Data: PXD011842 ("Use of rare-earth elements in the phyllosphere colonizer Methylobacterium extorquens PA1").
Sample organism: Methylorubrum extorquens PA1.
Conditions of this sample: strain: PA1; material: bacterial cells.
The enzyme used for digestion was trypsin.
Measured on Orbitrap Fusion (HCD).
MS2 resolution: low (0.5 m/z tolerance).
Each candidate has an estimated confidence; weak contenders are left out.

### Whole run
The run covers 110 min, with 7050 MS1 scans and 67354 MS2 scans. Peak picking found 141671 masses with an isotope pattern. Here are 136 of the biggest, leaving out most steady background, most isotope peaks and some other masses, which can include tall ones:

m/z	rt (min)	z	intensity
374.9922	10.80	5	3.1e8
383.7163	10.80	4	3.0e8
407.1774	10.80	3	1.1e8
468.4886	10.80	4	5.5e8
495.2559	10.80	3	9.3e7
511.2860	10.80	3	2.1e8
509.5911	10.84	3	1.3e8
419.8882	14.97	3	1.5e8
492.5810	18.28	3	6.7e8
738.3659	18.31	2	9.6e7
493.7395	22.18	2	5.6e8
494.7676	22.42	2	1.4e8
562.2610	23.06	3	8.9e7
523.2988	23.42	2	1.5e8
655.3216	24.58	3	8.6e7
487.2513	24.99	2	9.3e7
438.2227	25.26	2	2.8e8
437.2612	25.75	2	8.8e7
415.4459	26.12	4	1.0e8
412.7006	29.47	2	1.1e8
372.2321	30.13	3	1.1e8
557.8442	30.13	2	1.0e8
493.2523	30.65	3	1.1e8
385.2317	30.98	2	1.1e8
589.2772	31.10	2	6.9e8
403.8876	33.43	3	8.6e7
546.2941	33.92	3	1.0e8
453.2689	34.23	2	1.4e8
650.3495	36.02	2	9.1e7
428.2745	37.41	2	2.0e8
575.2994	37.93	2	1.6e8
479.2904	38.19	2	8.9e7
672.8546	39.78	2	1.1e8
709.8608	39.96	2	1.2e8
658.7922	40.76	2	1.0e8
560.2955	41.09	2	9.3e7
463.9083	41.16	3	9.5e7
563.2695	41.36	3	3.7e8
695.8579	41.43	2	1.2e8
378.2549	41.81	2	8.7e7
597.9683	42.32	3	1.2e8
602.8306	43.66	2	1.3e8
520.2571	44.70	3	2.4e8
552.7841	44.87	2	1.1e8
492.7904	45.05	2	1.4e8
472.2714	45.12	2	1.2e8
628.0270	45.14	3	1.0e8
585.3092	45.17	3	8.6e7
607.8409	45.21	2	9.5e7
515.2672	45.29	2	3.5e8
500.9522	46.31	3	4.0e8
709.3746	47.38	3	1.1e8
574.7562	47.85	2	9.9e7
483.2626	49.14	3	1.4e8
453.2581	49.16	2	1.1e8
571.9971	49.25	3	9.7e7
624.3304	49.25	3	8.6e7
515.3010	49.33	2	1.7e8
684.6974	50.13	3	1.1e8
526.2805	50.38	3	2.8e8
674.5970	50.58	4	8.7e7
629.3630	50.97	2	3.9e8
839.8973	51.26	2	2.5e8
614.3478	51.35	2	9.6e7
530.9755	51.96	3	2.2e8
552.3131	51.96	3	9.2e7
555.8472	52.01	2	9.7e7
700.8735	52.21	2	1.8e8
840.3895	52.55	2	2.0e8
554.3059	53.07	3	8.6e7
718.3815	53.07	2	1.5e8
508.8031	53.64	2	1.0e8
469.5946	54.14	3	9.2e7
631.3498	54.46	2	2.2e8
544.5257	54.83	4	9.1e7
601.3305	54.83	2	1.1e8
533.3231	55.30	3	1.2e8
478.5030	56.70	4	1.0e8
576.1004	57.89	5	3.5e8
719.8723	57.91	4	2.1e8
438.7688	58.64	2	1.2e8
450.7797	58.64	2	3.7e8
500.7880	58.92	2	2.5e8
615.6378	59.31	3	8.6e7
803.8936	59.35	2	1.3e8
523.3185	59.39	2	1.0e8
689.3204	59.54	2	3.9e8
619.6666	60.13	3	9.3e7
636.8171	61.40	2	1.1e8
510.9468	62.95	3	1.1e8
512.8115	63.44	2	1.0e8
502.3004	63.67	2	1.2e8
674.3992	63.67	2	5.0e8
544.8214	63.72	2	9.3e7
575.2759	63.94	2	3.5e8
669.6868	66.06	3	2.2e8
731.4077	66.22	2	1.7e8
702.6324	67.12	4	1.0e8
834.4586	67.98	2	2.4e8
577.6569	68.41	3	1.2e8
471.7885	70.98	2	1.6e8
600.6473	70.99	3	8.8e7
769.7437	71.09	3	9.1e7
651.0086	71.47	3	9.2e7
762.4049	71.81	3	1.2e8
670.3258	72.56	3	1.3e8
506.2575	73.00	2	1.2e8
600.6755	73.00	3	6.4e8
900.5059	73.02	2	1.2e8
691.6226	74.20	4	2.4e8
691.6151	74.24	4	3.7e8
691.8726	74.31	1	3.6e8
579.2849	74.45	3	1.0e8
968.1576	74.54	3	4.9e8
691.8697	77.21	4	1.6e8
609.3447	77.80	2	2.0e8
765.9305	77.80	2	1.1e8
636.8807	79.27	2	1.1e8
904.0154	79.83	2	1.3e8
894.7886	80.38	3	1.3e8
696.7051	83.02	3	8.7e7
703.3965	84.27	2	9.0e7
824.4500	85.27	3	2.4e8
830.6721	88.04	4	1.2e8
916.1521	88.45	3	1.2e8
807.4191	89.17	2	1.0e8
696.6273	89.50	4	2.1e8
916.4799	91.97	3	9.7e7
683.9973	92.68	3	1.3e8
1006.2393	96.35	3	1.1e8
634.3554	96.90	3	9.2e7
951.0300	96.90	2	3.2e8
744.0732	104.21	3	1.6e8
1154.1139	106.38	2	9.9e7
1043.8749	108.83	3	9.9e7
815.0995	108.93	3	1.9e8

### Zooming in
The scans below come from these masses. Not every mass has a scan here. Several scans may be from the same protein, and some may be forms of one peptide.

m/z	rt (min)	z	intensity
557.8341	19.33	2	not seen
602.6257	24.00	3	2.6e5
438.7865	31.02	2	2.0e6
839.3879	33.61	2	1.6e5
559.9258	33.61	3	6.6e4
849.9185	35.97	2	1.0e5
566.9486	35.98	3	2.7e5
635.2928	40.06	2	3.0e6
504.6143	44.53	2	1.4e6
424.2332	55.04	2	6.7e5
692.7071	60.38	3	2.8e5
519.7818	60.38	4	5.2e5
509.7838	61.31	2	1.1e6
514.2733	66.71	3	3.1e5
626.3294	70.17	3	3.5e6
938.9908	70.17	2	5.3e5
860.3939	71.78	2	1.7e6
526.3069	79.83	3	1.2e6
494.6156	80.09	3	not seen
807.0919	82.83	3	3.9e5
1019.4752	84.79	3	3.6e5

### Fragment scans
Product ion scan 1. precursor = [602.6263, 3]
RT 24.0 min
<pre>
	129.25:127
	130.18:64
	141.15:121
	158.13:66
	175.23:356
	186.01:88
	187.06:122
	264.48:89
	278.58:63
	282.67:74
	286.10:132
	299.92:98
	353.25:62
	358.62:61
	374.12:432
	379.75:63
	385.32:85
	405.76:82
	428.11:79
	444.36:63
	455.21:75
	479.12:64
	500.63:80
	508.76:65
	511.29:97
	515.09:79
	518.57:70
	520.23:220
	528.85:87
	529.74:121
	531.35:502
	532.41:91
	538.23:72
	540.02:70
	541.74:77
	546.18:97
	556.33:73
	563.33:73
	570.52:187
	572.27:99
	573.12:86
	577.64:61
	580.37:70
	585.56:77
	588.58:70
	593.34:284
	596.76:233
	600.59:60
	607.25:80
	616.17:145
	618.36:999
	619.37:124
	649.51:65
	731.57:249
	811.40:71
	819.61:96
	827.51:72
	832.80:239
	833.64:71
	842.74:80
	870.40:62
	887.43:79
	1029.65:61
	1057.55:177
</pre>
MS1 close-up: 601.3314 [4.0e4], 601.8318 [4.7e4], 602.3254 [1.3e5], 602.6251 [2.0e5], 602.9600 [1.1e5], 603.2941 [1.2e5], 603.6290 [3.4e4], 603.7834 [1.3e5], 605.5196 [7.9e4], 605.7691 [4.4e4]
Rank 1: KNANGASDSETLSGAVER
Confidence: 0.90
Marked peaks:
175.23: y1
531.35: y5
618.36: y6
731.57: y7
832.80: y8
556.33: b6
379.75: b8++
385.32: y3-H2O
827.51: b9-H2O
1057.55: b11-H2O
286.10: y2-H2O or a3
596.76: parent-H2O+++
532.41: y5 iso1
619.37: y6 iso1
833.64: y8 iso1

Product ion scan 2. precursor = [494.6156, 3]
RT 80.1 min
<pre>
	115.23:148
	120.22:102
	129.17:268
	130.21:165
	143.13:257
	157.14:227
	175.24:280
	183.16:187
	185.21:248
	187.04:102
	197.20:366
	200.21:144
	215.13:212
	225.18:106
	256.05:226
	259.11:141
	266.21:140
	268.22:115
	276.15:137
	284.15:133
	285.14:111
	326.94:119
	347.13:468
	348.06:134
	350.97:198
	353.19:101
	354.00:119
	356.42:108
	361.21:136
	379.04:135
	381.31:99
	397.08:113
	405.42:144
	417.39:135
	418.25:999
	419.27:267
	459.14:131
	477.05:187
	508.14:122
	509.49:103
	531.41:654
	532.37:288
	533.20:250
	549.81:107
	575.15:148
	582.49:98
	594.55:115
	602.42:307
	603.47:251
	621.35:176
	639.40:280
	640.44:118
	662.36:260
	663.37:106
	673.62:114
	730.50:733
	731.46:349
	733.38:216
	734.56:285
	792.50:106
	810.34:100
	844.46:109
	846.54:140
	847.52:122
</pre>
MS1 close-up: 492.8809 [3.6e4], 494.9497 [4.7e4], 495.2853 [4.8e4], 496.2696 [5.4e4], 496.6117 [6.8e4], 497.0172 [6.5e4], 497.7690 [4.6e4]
Rank 1: EIEGPLIGAALAATR
Confidence: 0.99
Marked peaks:
175.24: y1
276.15: y2
347.13: y3
418.25: y4
531.41: y5
602.42: y6
730.50: y8
639.40: b6
405.42: b8++
157.14: y1-H2O
225.18: b2-H2O
621.35: b6-H2O
419.27: y4 iso1
532.37: y5 iso1
640.44: b6 iso1
731.46: y8 iso1

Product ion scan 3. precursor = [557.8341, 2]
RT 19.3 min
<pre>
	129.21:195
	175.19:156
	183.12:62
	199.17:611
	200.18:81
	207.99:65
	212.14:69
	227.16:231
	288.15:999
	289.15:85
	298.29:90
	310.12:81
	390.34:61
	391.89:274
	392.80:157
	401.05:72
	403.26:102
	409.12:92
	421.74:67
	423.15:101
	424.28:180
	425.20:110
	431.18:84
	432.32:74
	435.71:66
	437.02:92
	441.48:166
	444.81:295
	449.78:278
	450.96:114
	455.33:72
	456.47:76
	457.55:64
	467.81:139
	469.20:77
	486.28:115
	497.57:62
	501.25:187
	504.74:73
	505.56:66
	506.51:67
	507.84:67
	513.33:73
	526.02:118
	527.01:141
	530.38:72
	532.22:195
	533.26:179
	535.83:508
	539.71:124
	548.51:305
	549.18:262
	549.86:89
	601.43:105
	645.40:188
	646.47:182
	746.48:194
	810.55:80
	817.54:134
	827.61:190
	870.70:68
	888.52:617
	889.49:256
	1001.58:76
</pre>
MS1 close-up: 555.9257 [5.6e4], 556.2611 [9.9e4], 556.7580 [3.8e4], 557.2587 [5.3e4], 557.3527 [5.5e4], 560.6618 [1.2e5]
Rank 1: IIAATNKDLR
Confidence: 0.99
Marked peaks:
175.19: y1
288.15: y2
403.26: y3
645.40: y5
746.48: y6
817.54: y7
888.52: y8
444.81: y8++
1001.58: y9
501.25: y9++
227.16: b2
298.29: b3
827.61: b8
513.33: y4-H2O
810.55: b8-NH3
199.17: a2
548.51: parent-H2O++
889.49: y8 iso1

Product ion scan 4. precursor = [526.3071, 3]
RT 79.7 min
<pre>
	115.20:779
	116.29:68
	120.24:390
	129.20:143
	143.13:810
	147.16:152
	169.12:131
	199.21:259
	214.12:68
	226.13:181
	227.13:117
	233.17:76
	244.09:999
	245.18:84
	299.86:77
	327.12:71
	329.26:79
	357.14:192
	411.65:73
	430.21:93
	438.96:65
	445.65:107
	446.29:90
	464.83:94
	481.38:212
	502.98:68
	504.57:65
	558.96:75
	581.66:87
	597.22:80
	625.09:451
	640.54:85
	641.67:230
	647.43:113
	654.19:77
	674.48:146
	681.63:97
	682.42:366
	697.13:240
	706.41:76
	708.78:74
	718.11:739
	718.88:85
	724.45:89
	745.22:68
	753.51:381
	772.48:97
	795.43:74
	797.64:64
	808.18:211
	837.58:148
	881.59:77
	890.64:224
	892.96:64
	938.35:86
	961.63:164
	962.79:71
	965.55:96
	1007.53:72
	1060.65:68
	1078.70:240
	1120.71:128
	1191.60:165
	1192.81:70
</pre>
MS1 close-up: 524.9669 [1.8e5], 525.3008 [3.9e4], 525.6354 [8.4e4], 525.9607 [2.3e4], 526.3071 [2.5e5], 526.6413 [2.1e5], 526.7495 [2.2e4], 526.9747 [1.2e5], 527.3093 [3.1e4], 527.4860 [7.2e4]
Rank 1: AAADSTVAHLLGIIPK
Confidence: 0.99
Marked peaks:
147.16: y1
244.09: y2
357.14: y3
640.54: y6
753.51: y7
890.64: y8
445.65: y8++
961.63: y9
481.38: y9++
1060.65: y10
581.66: y11++
625.09: y12++
682.42: y13++
718.11: y14++
502.98: y15+++
143.13: b2
214.12: b3
329.26: b4
129.20: y1-H2O
226.13: y2-H2O
115.20: a2
962.79: y9 iso1

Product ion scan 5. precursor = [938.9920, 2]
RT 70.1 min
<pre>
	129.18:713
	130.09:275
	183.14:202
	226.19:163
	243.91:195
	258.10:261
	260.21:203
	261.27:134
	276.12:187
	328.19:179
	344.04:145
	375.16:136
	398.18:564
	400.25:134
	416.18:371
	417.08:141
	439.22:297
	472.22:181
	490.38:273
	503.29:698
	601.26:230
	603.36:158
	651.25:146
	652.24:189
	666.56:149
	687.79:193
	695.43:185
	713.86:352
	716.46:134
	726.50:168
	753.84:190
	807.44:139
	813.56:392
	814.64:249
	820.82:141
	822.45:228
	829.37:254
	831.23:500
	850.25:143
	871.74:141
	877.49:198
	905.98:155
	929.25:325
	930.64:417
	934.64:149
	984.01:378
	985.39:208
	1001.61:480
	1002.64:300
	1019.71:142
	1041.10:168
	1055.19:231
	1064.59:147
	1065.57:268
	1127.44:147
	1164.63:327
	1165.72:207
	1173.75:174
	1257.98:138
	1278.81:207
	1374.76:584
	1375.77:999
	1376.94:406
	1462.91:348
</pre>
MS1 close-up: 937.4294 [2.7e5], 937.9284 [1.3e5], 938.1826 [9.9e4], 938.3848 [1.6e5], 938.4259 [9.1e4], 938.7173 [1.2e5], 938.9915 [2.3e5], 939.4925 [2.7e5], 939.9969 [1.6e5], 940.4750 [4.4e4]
Rank 1: TDKASPIYGMPILDVEK
Confidence: 0.99
Marked peaks:
276.12: y2
375.16: y3
490.38: y4
603.36: y5
716.46: y6
813.56: y7
1001.61: y9
1164.63: y10
1374.76: y12
831.23: y15++
416.18: b4
503.29: b5
1064.59: b10
129.18: y1-H2O
328.19: b3-NH3
398.18: b4-H2O
695.43: b7-H2O
417.08: b4 iso1
814.64: y7 iso1
1002.64: y9 iso1
1165.72: y10 iso1

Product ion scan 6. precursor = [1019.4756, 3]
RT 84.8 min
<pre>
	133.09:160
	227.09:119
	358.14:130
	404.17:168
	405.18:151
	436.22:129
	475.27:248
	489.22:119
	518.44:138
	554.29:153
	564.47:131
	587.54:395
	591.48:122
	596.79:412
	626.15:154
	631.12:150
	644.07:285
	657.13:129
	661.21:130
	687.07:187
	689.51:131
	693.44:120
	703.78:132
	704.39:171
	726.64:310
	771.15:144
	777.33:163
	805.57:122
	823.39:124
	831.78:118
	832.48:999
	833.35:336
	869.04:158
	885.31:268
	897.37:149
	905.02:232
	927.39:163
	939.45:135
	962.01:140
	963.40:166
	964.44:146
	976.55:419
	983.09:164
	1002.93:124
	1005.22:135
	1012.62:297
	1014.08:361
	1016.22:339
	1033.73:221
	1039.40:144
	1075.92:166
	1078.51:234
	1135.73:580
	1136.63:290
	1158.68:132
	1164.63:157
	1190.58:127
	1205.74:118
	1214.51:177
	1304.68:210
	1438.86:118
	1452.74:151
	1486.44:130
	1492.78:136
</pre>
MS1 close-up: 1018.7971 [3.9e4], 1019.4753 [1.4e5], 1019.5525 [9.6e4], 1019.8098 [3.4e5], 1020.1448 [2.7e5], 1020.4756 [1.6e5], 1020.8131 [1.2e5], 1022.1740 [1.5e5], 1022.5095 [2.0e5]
Rank 1: SAGRFEQAEGGTLFLDEIGDMPMEAQTR
Confidence: 0.90
Marked peaks:
404.17: y3
475.27: y4
832.48: y7
963.40: y8
1078.51: y9
1135.73: y10
689.51: y12++
1492.78: y13
1012.62: y18++
976.55: b9
1304.68: b13
726.64: b14++
905.02: b17++
833.35: y7 iso1
1136.63: y10 iso1

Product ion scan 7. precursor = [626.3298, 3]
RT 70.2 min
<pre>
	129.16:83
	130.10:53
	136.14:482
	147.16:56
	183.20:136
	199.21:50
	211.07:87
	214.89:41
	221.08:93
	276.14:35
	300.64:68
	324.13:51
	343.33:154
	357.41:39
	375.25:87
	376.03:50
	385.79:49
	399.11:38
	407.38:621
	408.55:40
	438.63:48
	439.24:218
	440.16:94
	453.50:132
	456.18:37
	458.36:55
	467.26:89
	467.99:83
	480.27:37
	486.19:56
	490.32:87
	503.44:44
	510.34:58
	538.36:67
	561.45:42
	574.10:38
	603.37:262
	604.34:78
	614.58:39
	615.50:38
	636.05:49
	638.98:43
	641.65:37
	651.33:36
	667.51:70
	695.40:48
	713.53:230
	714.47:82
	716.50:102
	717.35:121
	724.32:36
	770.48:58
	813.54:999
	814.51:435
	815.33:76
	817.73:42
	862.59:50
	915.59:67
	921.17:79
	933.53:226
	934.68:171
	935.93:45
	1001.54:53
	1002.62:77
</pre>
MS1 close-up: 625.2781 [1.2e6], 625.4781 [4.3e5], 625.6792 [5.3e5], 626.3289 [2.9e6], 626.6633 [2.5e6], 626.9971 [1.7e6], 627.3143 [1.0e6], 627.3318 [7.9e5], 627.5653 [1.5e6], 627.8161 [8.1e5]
The same neutral mass as scan 5, in a different charge state and at about the same time. Shared peaks include scan 5's b5, y2, y3, y4, y5, y6, y7 and y9.
Rank 1: TDKASPIYGMPILDVEK
Confidence: 0.99
Marked peaks:
147.16: y1
276.14: y2
375.25: y3
490.32: y4
603.37: y5
716.50: y6
813.54: y7
407.38: y7++
1001.54: y9
503.44: b5
713.53: b7
933.53: b9
467.26: b9++
129.16: y1-H2O
199.21: b2-H2O
695.40: b7-H2O
136.14: imm Y
604.34: y5 iso1
714.47: b7 iso1
814.51: y7 iso1
934.68: b9 iso1

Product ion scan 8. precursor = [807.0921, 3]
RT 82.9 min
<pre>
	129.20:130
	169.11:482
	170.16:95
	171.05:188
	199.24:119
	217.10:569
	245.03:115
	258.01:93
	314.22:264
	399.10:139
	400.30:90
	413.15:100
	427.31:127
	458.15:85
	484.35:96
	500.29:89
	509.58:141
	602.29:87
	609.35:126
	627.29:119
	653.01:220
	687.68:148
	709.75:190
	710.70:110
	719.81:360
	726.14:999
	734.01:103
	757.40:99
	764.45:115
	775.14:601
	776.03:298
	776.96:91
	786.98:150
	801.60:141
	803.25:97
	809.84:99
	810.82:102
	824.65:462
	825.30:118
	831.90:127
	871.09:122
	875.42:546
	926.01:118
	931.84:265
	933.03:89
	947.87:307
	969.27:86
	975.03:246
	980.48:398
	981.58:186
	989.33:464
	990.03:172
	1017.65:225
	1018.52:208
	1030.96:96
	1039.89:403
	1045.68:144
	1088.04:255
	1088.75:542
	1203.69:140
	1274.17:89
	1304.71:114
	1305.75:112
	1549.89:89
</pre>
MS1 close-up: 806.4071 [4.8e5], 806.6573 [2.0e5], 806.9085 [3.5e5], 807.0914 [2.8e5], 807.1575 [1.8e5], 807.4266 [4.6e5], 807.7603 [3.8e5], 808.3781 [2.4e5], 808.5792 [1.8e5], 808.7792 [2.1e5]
Rank 1: LMPTDLTVMITGESGTGKELVAR
Confidence: 0.99
Marked peaks:
458.15: y4
1017.65: y10
509.58: y10++
1203.69: y12
602.29: y12++
1304.71: y13
653.01: y13++
709.75: y14++
775.14: y15++
875.42: y17++
931.84: y18++
989.33: y19++
1039.89: y20++
726.14: y21+++
245.03: b2
217.10: a2
314.22: a3
824.65: y16++ or b16++
1088.04: y21++ or b21++
1305.75: y13 iso1

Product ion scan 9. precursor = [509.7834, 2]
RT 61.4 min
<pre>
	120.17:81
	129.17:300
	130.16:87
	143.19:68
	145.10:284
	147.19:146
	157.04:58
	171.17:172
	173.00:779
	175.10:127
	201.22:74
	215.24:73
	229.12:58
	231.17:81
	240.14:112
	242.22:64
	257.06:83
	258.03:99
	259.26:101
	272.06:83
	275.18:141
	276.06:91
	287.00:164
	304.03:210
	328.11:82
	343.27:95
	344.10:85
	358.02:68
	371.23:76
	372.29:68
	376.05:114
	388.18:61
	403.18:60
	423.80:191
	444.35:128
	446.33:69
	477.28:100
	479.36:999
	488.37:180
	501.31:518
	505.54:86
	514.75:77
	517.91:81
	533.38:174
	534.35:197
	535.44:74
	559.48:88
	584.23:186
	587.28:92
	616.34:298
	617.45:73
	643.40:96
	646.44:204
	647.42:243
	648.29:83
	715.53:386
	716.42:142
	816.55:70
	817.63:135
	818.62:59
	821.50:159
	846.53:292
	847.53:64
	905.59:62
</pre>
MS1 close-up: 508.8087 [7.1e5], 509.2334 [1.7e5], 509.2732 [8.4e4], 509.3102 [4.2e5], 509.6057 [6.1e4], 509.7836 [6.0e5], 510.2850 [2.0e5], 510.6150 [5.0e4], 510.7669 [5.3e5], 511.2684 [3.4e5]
Rank 1: (carb)-EMVDLLKK
Confidence: 0.90
Marked peaks:
147.19: y1
275.18: y2
388.18: y3
501.31: y4
616.34: y5
715.53: y6
846.53: y7
423.80: y7++
173.00: b1
304.03: b2
403.18: b3
371.23: y3-NH3
145.10: a1
129.17: y1-H2O or y2-H2O++
617.45: y5 iso1
716.42: y6 iso1
847.53: y7 iso1

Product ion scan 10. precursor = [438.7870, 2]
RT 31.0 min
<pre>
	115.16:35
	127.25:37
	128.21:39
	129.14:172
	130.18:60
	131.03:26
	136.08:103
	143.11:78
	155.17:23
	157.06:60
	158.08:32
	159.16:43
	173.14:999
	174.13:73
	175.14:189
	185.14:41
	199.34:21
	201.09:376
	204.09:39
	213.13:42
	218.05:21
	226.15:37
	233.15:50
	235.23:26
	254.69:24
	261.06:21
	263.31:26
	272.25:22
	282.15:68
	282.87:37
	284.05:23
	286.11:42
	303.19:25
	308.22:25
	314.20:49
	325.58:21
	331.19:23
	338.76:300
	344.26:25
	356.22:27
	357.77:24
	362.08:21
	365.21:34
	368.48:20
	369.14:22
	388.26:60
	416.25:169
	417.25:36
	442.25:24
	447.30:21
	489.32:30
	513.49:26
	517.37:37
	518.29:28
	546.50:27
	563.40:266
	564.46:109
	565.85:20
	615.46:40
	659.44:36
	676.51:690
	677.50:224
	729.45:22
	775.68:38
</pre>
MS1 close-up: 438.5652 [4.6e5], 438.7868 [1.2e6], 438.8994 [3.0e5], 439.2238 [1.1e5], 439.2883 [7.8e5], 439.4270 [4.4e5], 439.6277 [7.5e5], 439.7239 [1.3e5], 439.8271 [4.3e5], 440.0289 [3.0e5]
Rank 1: TVLFIKR
Confidence: 0.99
Marked peaks:
175.14: y1
303.19: y2
416.25: y3
563.40: y4
676.51: y5
338.76: y5++
201.09: b2
314.20: b3
659.44: y5-NH3
173.14: a2
417.25: y3 iso1
564.46: y4 iso1
677.50: y5 iso1

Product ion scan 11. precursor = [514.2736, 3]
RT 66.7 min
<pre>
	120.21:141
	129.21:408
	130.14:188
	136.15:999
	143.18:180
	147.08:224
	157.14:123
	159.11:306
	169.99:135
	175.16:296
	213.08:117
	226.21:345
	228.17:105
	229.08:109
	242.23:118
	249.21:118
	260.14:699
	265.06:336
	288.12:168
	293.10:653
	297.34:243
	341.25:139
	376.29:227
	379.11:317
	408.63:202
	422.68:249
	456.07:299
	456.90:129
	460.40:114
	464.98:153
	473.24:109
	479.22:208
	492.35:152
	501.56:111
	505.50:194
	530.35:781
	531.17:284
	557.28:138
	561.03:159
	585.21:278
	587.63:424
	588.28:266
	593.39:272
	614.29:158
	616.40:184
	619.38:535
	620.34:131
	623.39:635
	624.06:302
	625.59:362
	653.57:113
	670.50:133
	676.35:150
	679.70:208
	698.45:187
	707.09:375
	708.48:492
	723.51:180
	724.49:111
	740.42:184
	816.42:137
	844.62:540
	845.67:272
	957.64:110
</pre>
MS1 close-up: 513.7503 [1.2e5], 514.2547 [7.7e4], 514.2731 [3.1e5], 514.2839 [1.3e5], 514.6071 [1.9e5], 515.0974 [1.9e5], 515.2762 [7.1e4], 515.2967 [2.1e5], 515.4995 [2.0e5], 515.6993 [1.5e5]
Rank 1: GAYEYLPKPFDLK
Confidence: 0.99
Marked peaks:
147.08: y1
260.14: y2
619.38: y5
844.62: y7
422.68: y7++
957.64: y8
479.22: y8++
561.03: y9++
625.59: y10++
707.09: y11++
242.23: y2-H2O
501.56: b9-H2O++
129.21: b2 or y1-H2O
120.21: imm F
136.15: imm Y
620.34: y5 iso1
845.67: y7 iso1

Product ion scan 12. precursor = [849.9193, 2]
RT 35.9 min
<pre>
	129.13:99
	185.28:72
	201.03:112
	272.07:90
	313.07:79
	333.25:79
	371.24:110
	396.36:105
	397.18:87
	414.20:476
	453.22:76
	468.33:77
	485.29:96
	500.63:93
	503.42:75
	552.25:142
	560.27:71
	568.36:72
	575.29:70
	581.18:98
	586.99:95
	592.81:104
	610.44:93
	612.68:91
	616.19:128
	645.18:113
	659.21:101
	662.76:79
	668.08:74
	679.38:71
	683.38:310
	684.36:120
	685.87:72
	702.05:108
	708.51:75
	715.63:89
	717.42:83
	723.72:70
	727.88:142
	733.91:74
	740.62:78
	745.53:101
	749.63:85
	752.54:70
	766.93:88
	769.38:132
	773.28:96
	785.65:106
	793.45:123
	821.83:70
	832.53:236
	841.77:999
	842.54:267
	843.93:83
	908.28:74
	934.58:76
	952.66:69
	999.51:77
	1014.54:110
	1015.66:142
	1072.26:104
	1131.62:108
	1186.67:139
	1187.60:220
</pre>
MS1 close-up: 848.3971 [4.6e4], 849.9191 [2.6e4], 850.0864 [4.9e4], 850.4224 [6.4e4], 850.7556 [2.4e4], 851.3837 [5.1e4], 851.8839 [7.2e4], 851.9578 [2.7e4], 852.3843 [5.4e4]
Rank 1: LAQTVGDTDDPTAPAAR
Confidence: 0.99
Marked peaks:
485.29: y5
683.38: y7
1014.54: y10
1186.67: y12
793.45: y16++
185.28: b2
313.07: b3
468.33: y5-NH3
568.36: y6-H2O
552.25: b6-H2O
769.38: b8-NH3
999.51: b10-NH3
396.36: b4-H2O or y4-H2O
414.20: y4 or b4
841.77: parent-NH3++
684.36: y7 iso1

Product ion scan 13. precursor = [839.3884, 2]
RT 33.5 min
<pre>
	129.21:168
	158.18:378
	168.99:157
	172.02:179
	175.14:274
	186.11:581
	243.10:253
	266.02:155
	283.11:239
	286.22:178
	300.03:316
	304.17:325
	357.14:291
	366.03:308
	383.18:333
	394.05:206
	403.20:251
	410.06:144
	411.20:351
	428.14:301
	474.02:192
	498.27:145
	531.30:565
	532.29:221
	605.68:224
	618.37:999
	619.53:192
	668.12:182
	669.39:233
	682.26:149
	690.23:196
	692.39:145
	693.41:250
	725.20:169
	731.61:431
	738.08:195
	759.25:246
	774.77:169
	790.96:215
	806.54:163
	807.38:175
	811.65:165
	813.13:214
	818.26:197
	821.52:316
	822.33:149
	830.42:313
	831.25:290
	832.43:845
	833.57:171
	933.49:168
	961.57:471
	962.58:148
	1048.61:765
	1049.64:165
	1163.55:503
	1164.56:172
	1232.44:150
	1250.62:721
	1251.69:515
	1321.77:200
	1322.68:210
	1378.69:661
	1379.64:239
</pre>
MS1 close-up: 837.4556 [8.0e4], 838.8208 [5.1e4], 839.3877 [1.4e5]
Relative to scan 1, the neutral mass is about 128.09 Da lighter. The peaks in common include scan 1's y1, y5, y6, y7 and y8. Shifted by that mass: scan 1's b6 to 428.14 (b5 here).
Rank 1: NANGASDSETLSGAVER
Confidence: 0.99
Marked peaks:
175.14: y1
304.17: y2
403.20: y3
531.30: y5
618.37: y6
731.61: y7
832.43: y8
961.57: y9
1048.61: y10
1163.55: y11
1250.62: y12
1321.77: y13
1378.69: y14
186.11: b2
300.03: b3
357.14: b4
428.14: b5
286.22: y2-H2O
168.99: b2-NH3
283.11: b3-NH3
411.20: b5-NH3
498.27: b6-NH3
158.18: a2
830.42: parent-H2O++
532.29: y5 iso1
619.53: y6 iso1
833.57: y8 iso1
962.58: y9 iso1
1049.64: y10 iso1
1164.56: y11 iso1
1251.69: y12 iso1
1379.64: y14 iso1

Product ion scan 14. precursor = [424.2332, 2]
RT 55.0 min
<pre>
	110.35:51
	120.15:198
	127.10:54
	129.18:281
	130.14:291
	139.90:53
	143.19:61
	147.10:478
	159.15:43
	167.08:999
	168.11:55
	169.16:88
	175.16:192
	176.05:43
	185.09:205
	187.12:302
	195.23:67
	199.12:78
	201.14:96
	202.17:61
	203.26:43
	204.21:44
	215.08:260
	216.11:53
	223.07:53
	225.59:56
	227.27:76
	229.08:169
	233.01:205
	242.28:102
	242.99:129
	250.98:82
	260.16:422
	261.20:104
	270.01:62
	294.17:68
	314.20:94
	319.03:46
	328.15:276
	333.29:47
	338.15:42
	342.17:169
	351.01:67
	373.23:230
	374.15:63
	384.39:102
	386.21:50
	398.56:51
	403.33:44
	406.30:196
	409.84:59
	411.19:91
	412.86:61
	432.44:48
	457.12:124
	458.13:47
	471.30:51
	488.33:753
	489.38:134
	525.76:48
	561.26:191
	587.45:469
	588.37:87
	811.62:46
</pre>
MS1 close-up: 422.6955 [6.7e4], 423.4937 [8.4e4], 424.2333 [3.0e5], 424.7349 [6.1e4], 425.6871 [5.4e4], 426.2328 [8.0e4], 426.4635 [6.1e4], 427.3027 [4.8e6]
Rank 1: EMVDLLK
Confidence: 0.99
Marked peaks:
147.10: y1
260.16: y2
373.23: y3
488.33: y4
587.45: y5
129.18: y1-H2O
130.14: y1-NH3
242.28: y2-H2O
471.30: y4-NH3
242.99: b2-H2O
342.17: b3-H2O
457.12: b4-H2O
233.01: a2
374.15: y3 iso1
458.13: b4-H2O iso1
489.38: y4 iso1

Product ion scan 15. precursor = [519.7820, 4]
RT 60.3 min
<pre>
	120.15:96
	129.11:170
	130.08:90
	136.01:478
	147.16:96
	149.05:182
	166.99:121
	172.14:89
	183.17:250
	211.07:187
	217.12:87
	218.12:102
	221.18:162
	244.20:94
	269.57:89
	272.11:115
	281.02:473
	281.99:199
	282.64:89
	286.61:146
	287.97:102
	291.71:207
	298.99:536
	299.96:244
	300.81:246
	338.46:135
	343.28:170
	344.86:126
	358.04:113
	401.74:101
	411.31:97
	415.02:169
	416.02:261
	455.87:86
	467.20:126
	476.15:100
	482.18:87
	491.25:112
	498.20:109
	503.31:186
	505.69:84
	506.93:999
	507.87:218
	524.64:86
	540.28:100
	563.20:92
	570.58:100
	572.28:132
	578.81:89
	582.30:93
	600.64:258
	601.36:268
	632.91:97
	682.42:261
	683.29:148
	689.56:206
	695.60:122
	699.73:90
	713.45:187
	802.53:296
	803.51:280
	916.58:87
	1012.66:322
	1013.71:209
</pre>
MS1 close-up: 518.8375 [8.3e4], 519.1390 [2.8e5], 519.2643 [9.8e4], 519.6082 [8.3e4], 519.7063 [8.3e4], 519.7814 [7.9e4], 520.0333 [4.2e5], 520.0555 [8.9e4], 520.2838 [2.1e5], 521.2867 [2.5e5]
Compared with scan 5, this peptide measures about 199.13 Da heavier. Recurring here: scan 5's b5. Moved by the same mass: that scan's y4 to 689.56 (y6 here), y5 to 802.53 (y7 here), y7 to 1012.66 (y9 here).
Rank 1: TDKASPIYGMPILDVEKAK
Confidence: 0.99
Marked peaks:
147.16: y1
218.12: y2
287.97: y5++
689.56: y6
802.53: y7
1012.66: y9
506.93: y9++
682.42: y12++
217.12: b2
503.31: b5
300.81: b6++
713.45: b7
467.20: b9++
582.30: b6-H2O
136.01: imm Y
1013.71: y9 iso1

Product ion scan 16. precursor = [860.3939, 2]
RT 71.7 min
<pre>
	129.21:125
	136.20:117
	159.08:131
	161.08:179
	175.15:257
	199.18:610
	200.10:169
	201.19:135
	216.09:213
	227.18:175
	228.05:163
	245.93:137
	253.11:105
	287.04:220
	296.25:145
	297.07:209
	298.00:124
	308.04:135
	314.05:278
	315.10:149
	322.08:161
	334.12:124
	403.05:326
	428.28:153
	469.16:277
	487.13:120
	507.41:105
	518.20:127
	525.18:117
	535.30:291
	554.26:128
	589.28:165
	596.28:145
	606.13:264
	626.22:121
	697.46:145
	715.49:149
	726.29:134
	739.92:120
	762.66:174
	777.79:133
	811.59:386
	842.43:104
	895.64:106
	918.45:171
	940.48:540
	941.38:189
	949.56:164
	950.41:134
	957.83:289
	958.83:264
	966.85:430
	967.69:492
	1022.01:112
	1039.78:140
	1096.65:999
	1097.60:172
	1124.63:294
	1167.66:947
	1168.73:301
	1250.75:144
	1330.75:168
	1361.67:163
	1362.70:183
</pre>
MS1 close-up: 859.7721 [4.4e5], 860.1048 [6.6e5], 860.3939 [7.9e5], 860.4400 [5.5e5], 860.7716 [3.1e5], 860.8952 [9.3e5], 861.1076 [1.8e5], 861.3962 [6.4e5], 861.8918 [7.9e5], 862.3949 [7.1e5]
Rank 1: GMGSGYAGVENEVFFR
Confidence: 0.99
Marked peaks:
175.15: y1
469.16: y3
697.46: y5
811.59: y6
940.48: y7
1096.65: y9
1167.66: y10
1330.75: y11
535.30: b6-H2O
161.08: a2
525.18: a6
596.28: a7
136.20: imm Y
941.38: y7 iso1
1097.60: y9 iso1
1168.73: y10 iso1

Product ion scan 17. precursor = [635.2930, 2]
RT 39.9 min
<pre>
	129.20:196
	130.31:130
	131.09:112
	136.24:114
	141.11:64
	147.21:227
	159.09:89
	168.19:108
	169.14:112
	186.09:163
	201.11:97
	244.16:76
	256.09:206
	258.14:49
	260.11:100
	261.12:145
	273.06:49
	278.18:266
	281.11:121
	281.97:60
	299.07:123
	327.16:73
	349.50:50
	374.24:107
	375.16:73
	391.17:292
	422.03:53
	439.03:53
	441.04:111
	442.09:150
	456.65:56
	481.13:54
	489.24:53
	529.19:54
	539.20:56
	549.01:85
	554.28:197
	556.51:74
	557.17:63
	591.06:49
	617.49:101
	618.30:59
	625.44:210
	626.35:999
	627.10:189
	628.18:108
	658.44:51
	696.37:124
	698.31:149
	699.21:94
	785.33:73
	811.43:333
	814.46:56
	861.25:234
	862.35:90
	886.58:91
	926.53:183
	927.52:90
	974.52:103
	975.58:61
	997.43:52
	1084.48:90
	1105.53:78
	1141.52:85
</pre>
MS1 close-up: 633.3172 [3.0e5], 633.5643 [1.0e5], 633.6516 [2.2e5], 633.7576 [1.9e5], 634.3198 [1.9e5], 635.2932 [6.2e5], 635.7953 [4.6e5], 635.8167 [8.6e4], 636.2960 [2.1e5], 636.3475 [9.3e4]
Rank 1: QGSADDAAYIMK
Confidence: 0.99
Marked peaks:
147.21: y1
278.18: y2
391.17: y3
554.28: y4
625.44: y5
696.37: y6
811.43: y7
926.53: y8
997.43: y9
1084.48: y10
1141.52: y11
186.09: b2
273.06: b3
129.20: y1-H2O
260.11: y2-H2O
261.12: y2-NH3
374.24: y3-NH3
168.19: b2-H2O
169.14: b2-NH3
256.09: b3-NH3
327.16: b4-NH3
442.09: b5-NH3
557.17: b6-NH3
698.31: b8-H2O
974.52: b10-H2O
1105.53: b11-H2O
626.35: parent-H2O++
136.24: imm Y
927.52: y8 iso1
975.58: b10-H2O iso1

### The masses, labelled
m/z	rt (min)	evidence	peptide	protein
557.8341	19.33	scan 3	IIAATNKDLR	glnG
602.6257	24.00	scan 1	KNANGASDSETLSGAVER	glnG
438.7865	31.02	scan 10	TVLFIKR	pntB
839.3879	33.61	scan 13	NANGASDSETLSGAVER	glnG
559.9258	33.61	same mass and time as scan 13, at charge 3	NANGASDSETLSGAVER	glnG
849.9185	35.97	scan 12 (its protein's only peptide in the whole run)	LAQTVGDTDDPTAPAAR	Flagellar hook-associated protein 1 (A0A1S1NZ14) (rests on one peptide)
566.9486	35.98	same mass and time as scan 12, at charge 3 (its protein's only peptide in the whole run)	LAQTVGDTDDPTAPAAR	Flagellar hook-associated protein 1 (A0A1S1NZ14) (rests on one peptide)
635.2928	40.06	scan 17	QGSADDAAYIMK	pntB
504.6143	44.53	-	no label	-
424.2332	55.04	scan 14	EMVDLLK	pntB
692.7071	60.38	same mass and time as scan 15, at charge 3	TDKASPIYGMPILDVEKAK	pntB
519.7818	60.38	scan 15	TDKASPIYGMPILDVEKAK	pntB
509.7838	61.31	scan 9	(carb)-EMVDLLKK	pntB
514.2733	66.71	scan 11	GAYEYLPKPFDLK	glnG
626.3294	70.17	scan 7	TDKASPIYGMPILDVEK	pntB
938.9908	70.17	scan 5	TDKASPIYGMPILDVEK	pntB
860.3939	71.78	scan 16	GMGSGYAGVENEVFFR	pntB
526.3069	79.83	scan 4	AAADSTVAHLLGIIPK	dctA
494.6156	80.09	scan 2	EIEGPLIGAALAATR	glnG
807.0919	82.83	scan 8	LMPTDLTVMITGESGTGKELVAR	glnG
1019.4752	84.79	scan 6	SAGRFEQAEGGTLFLDEIGDMPMEAQTR	glnG

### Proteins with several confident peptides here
- Scans 1, 2, 3, 6, 8, 11 and 13: 7 peptides of DNA-binding transcriptional regulator NtrC (glnG, A0A1S1P8H2, Methylorubrum extorquens). These scans cover residues 97-109, 156-178, 223-250, 275-284, 401-418 and 443-457 of its 490 residues.
- Scans 5, 7, 9, 10, 14, 15, 16 and 17: 7 peptides of NAD(P) transhydrogenase subunit beta (pntB, A0A1S1P869, Methylorubrum extorquens). These scans cover residues 297-308, 332-339 and 404-445 of its 466 residues.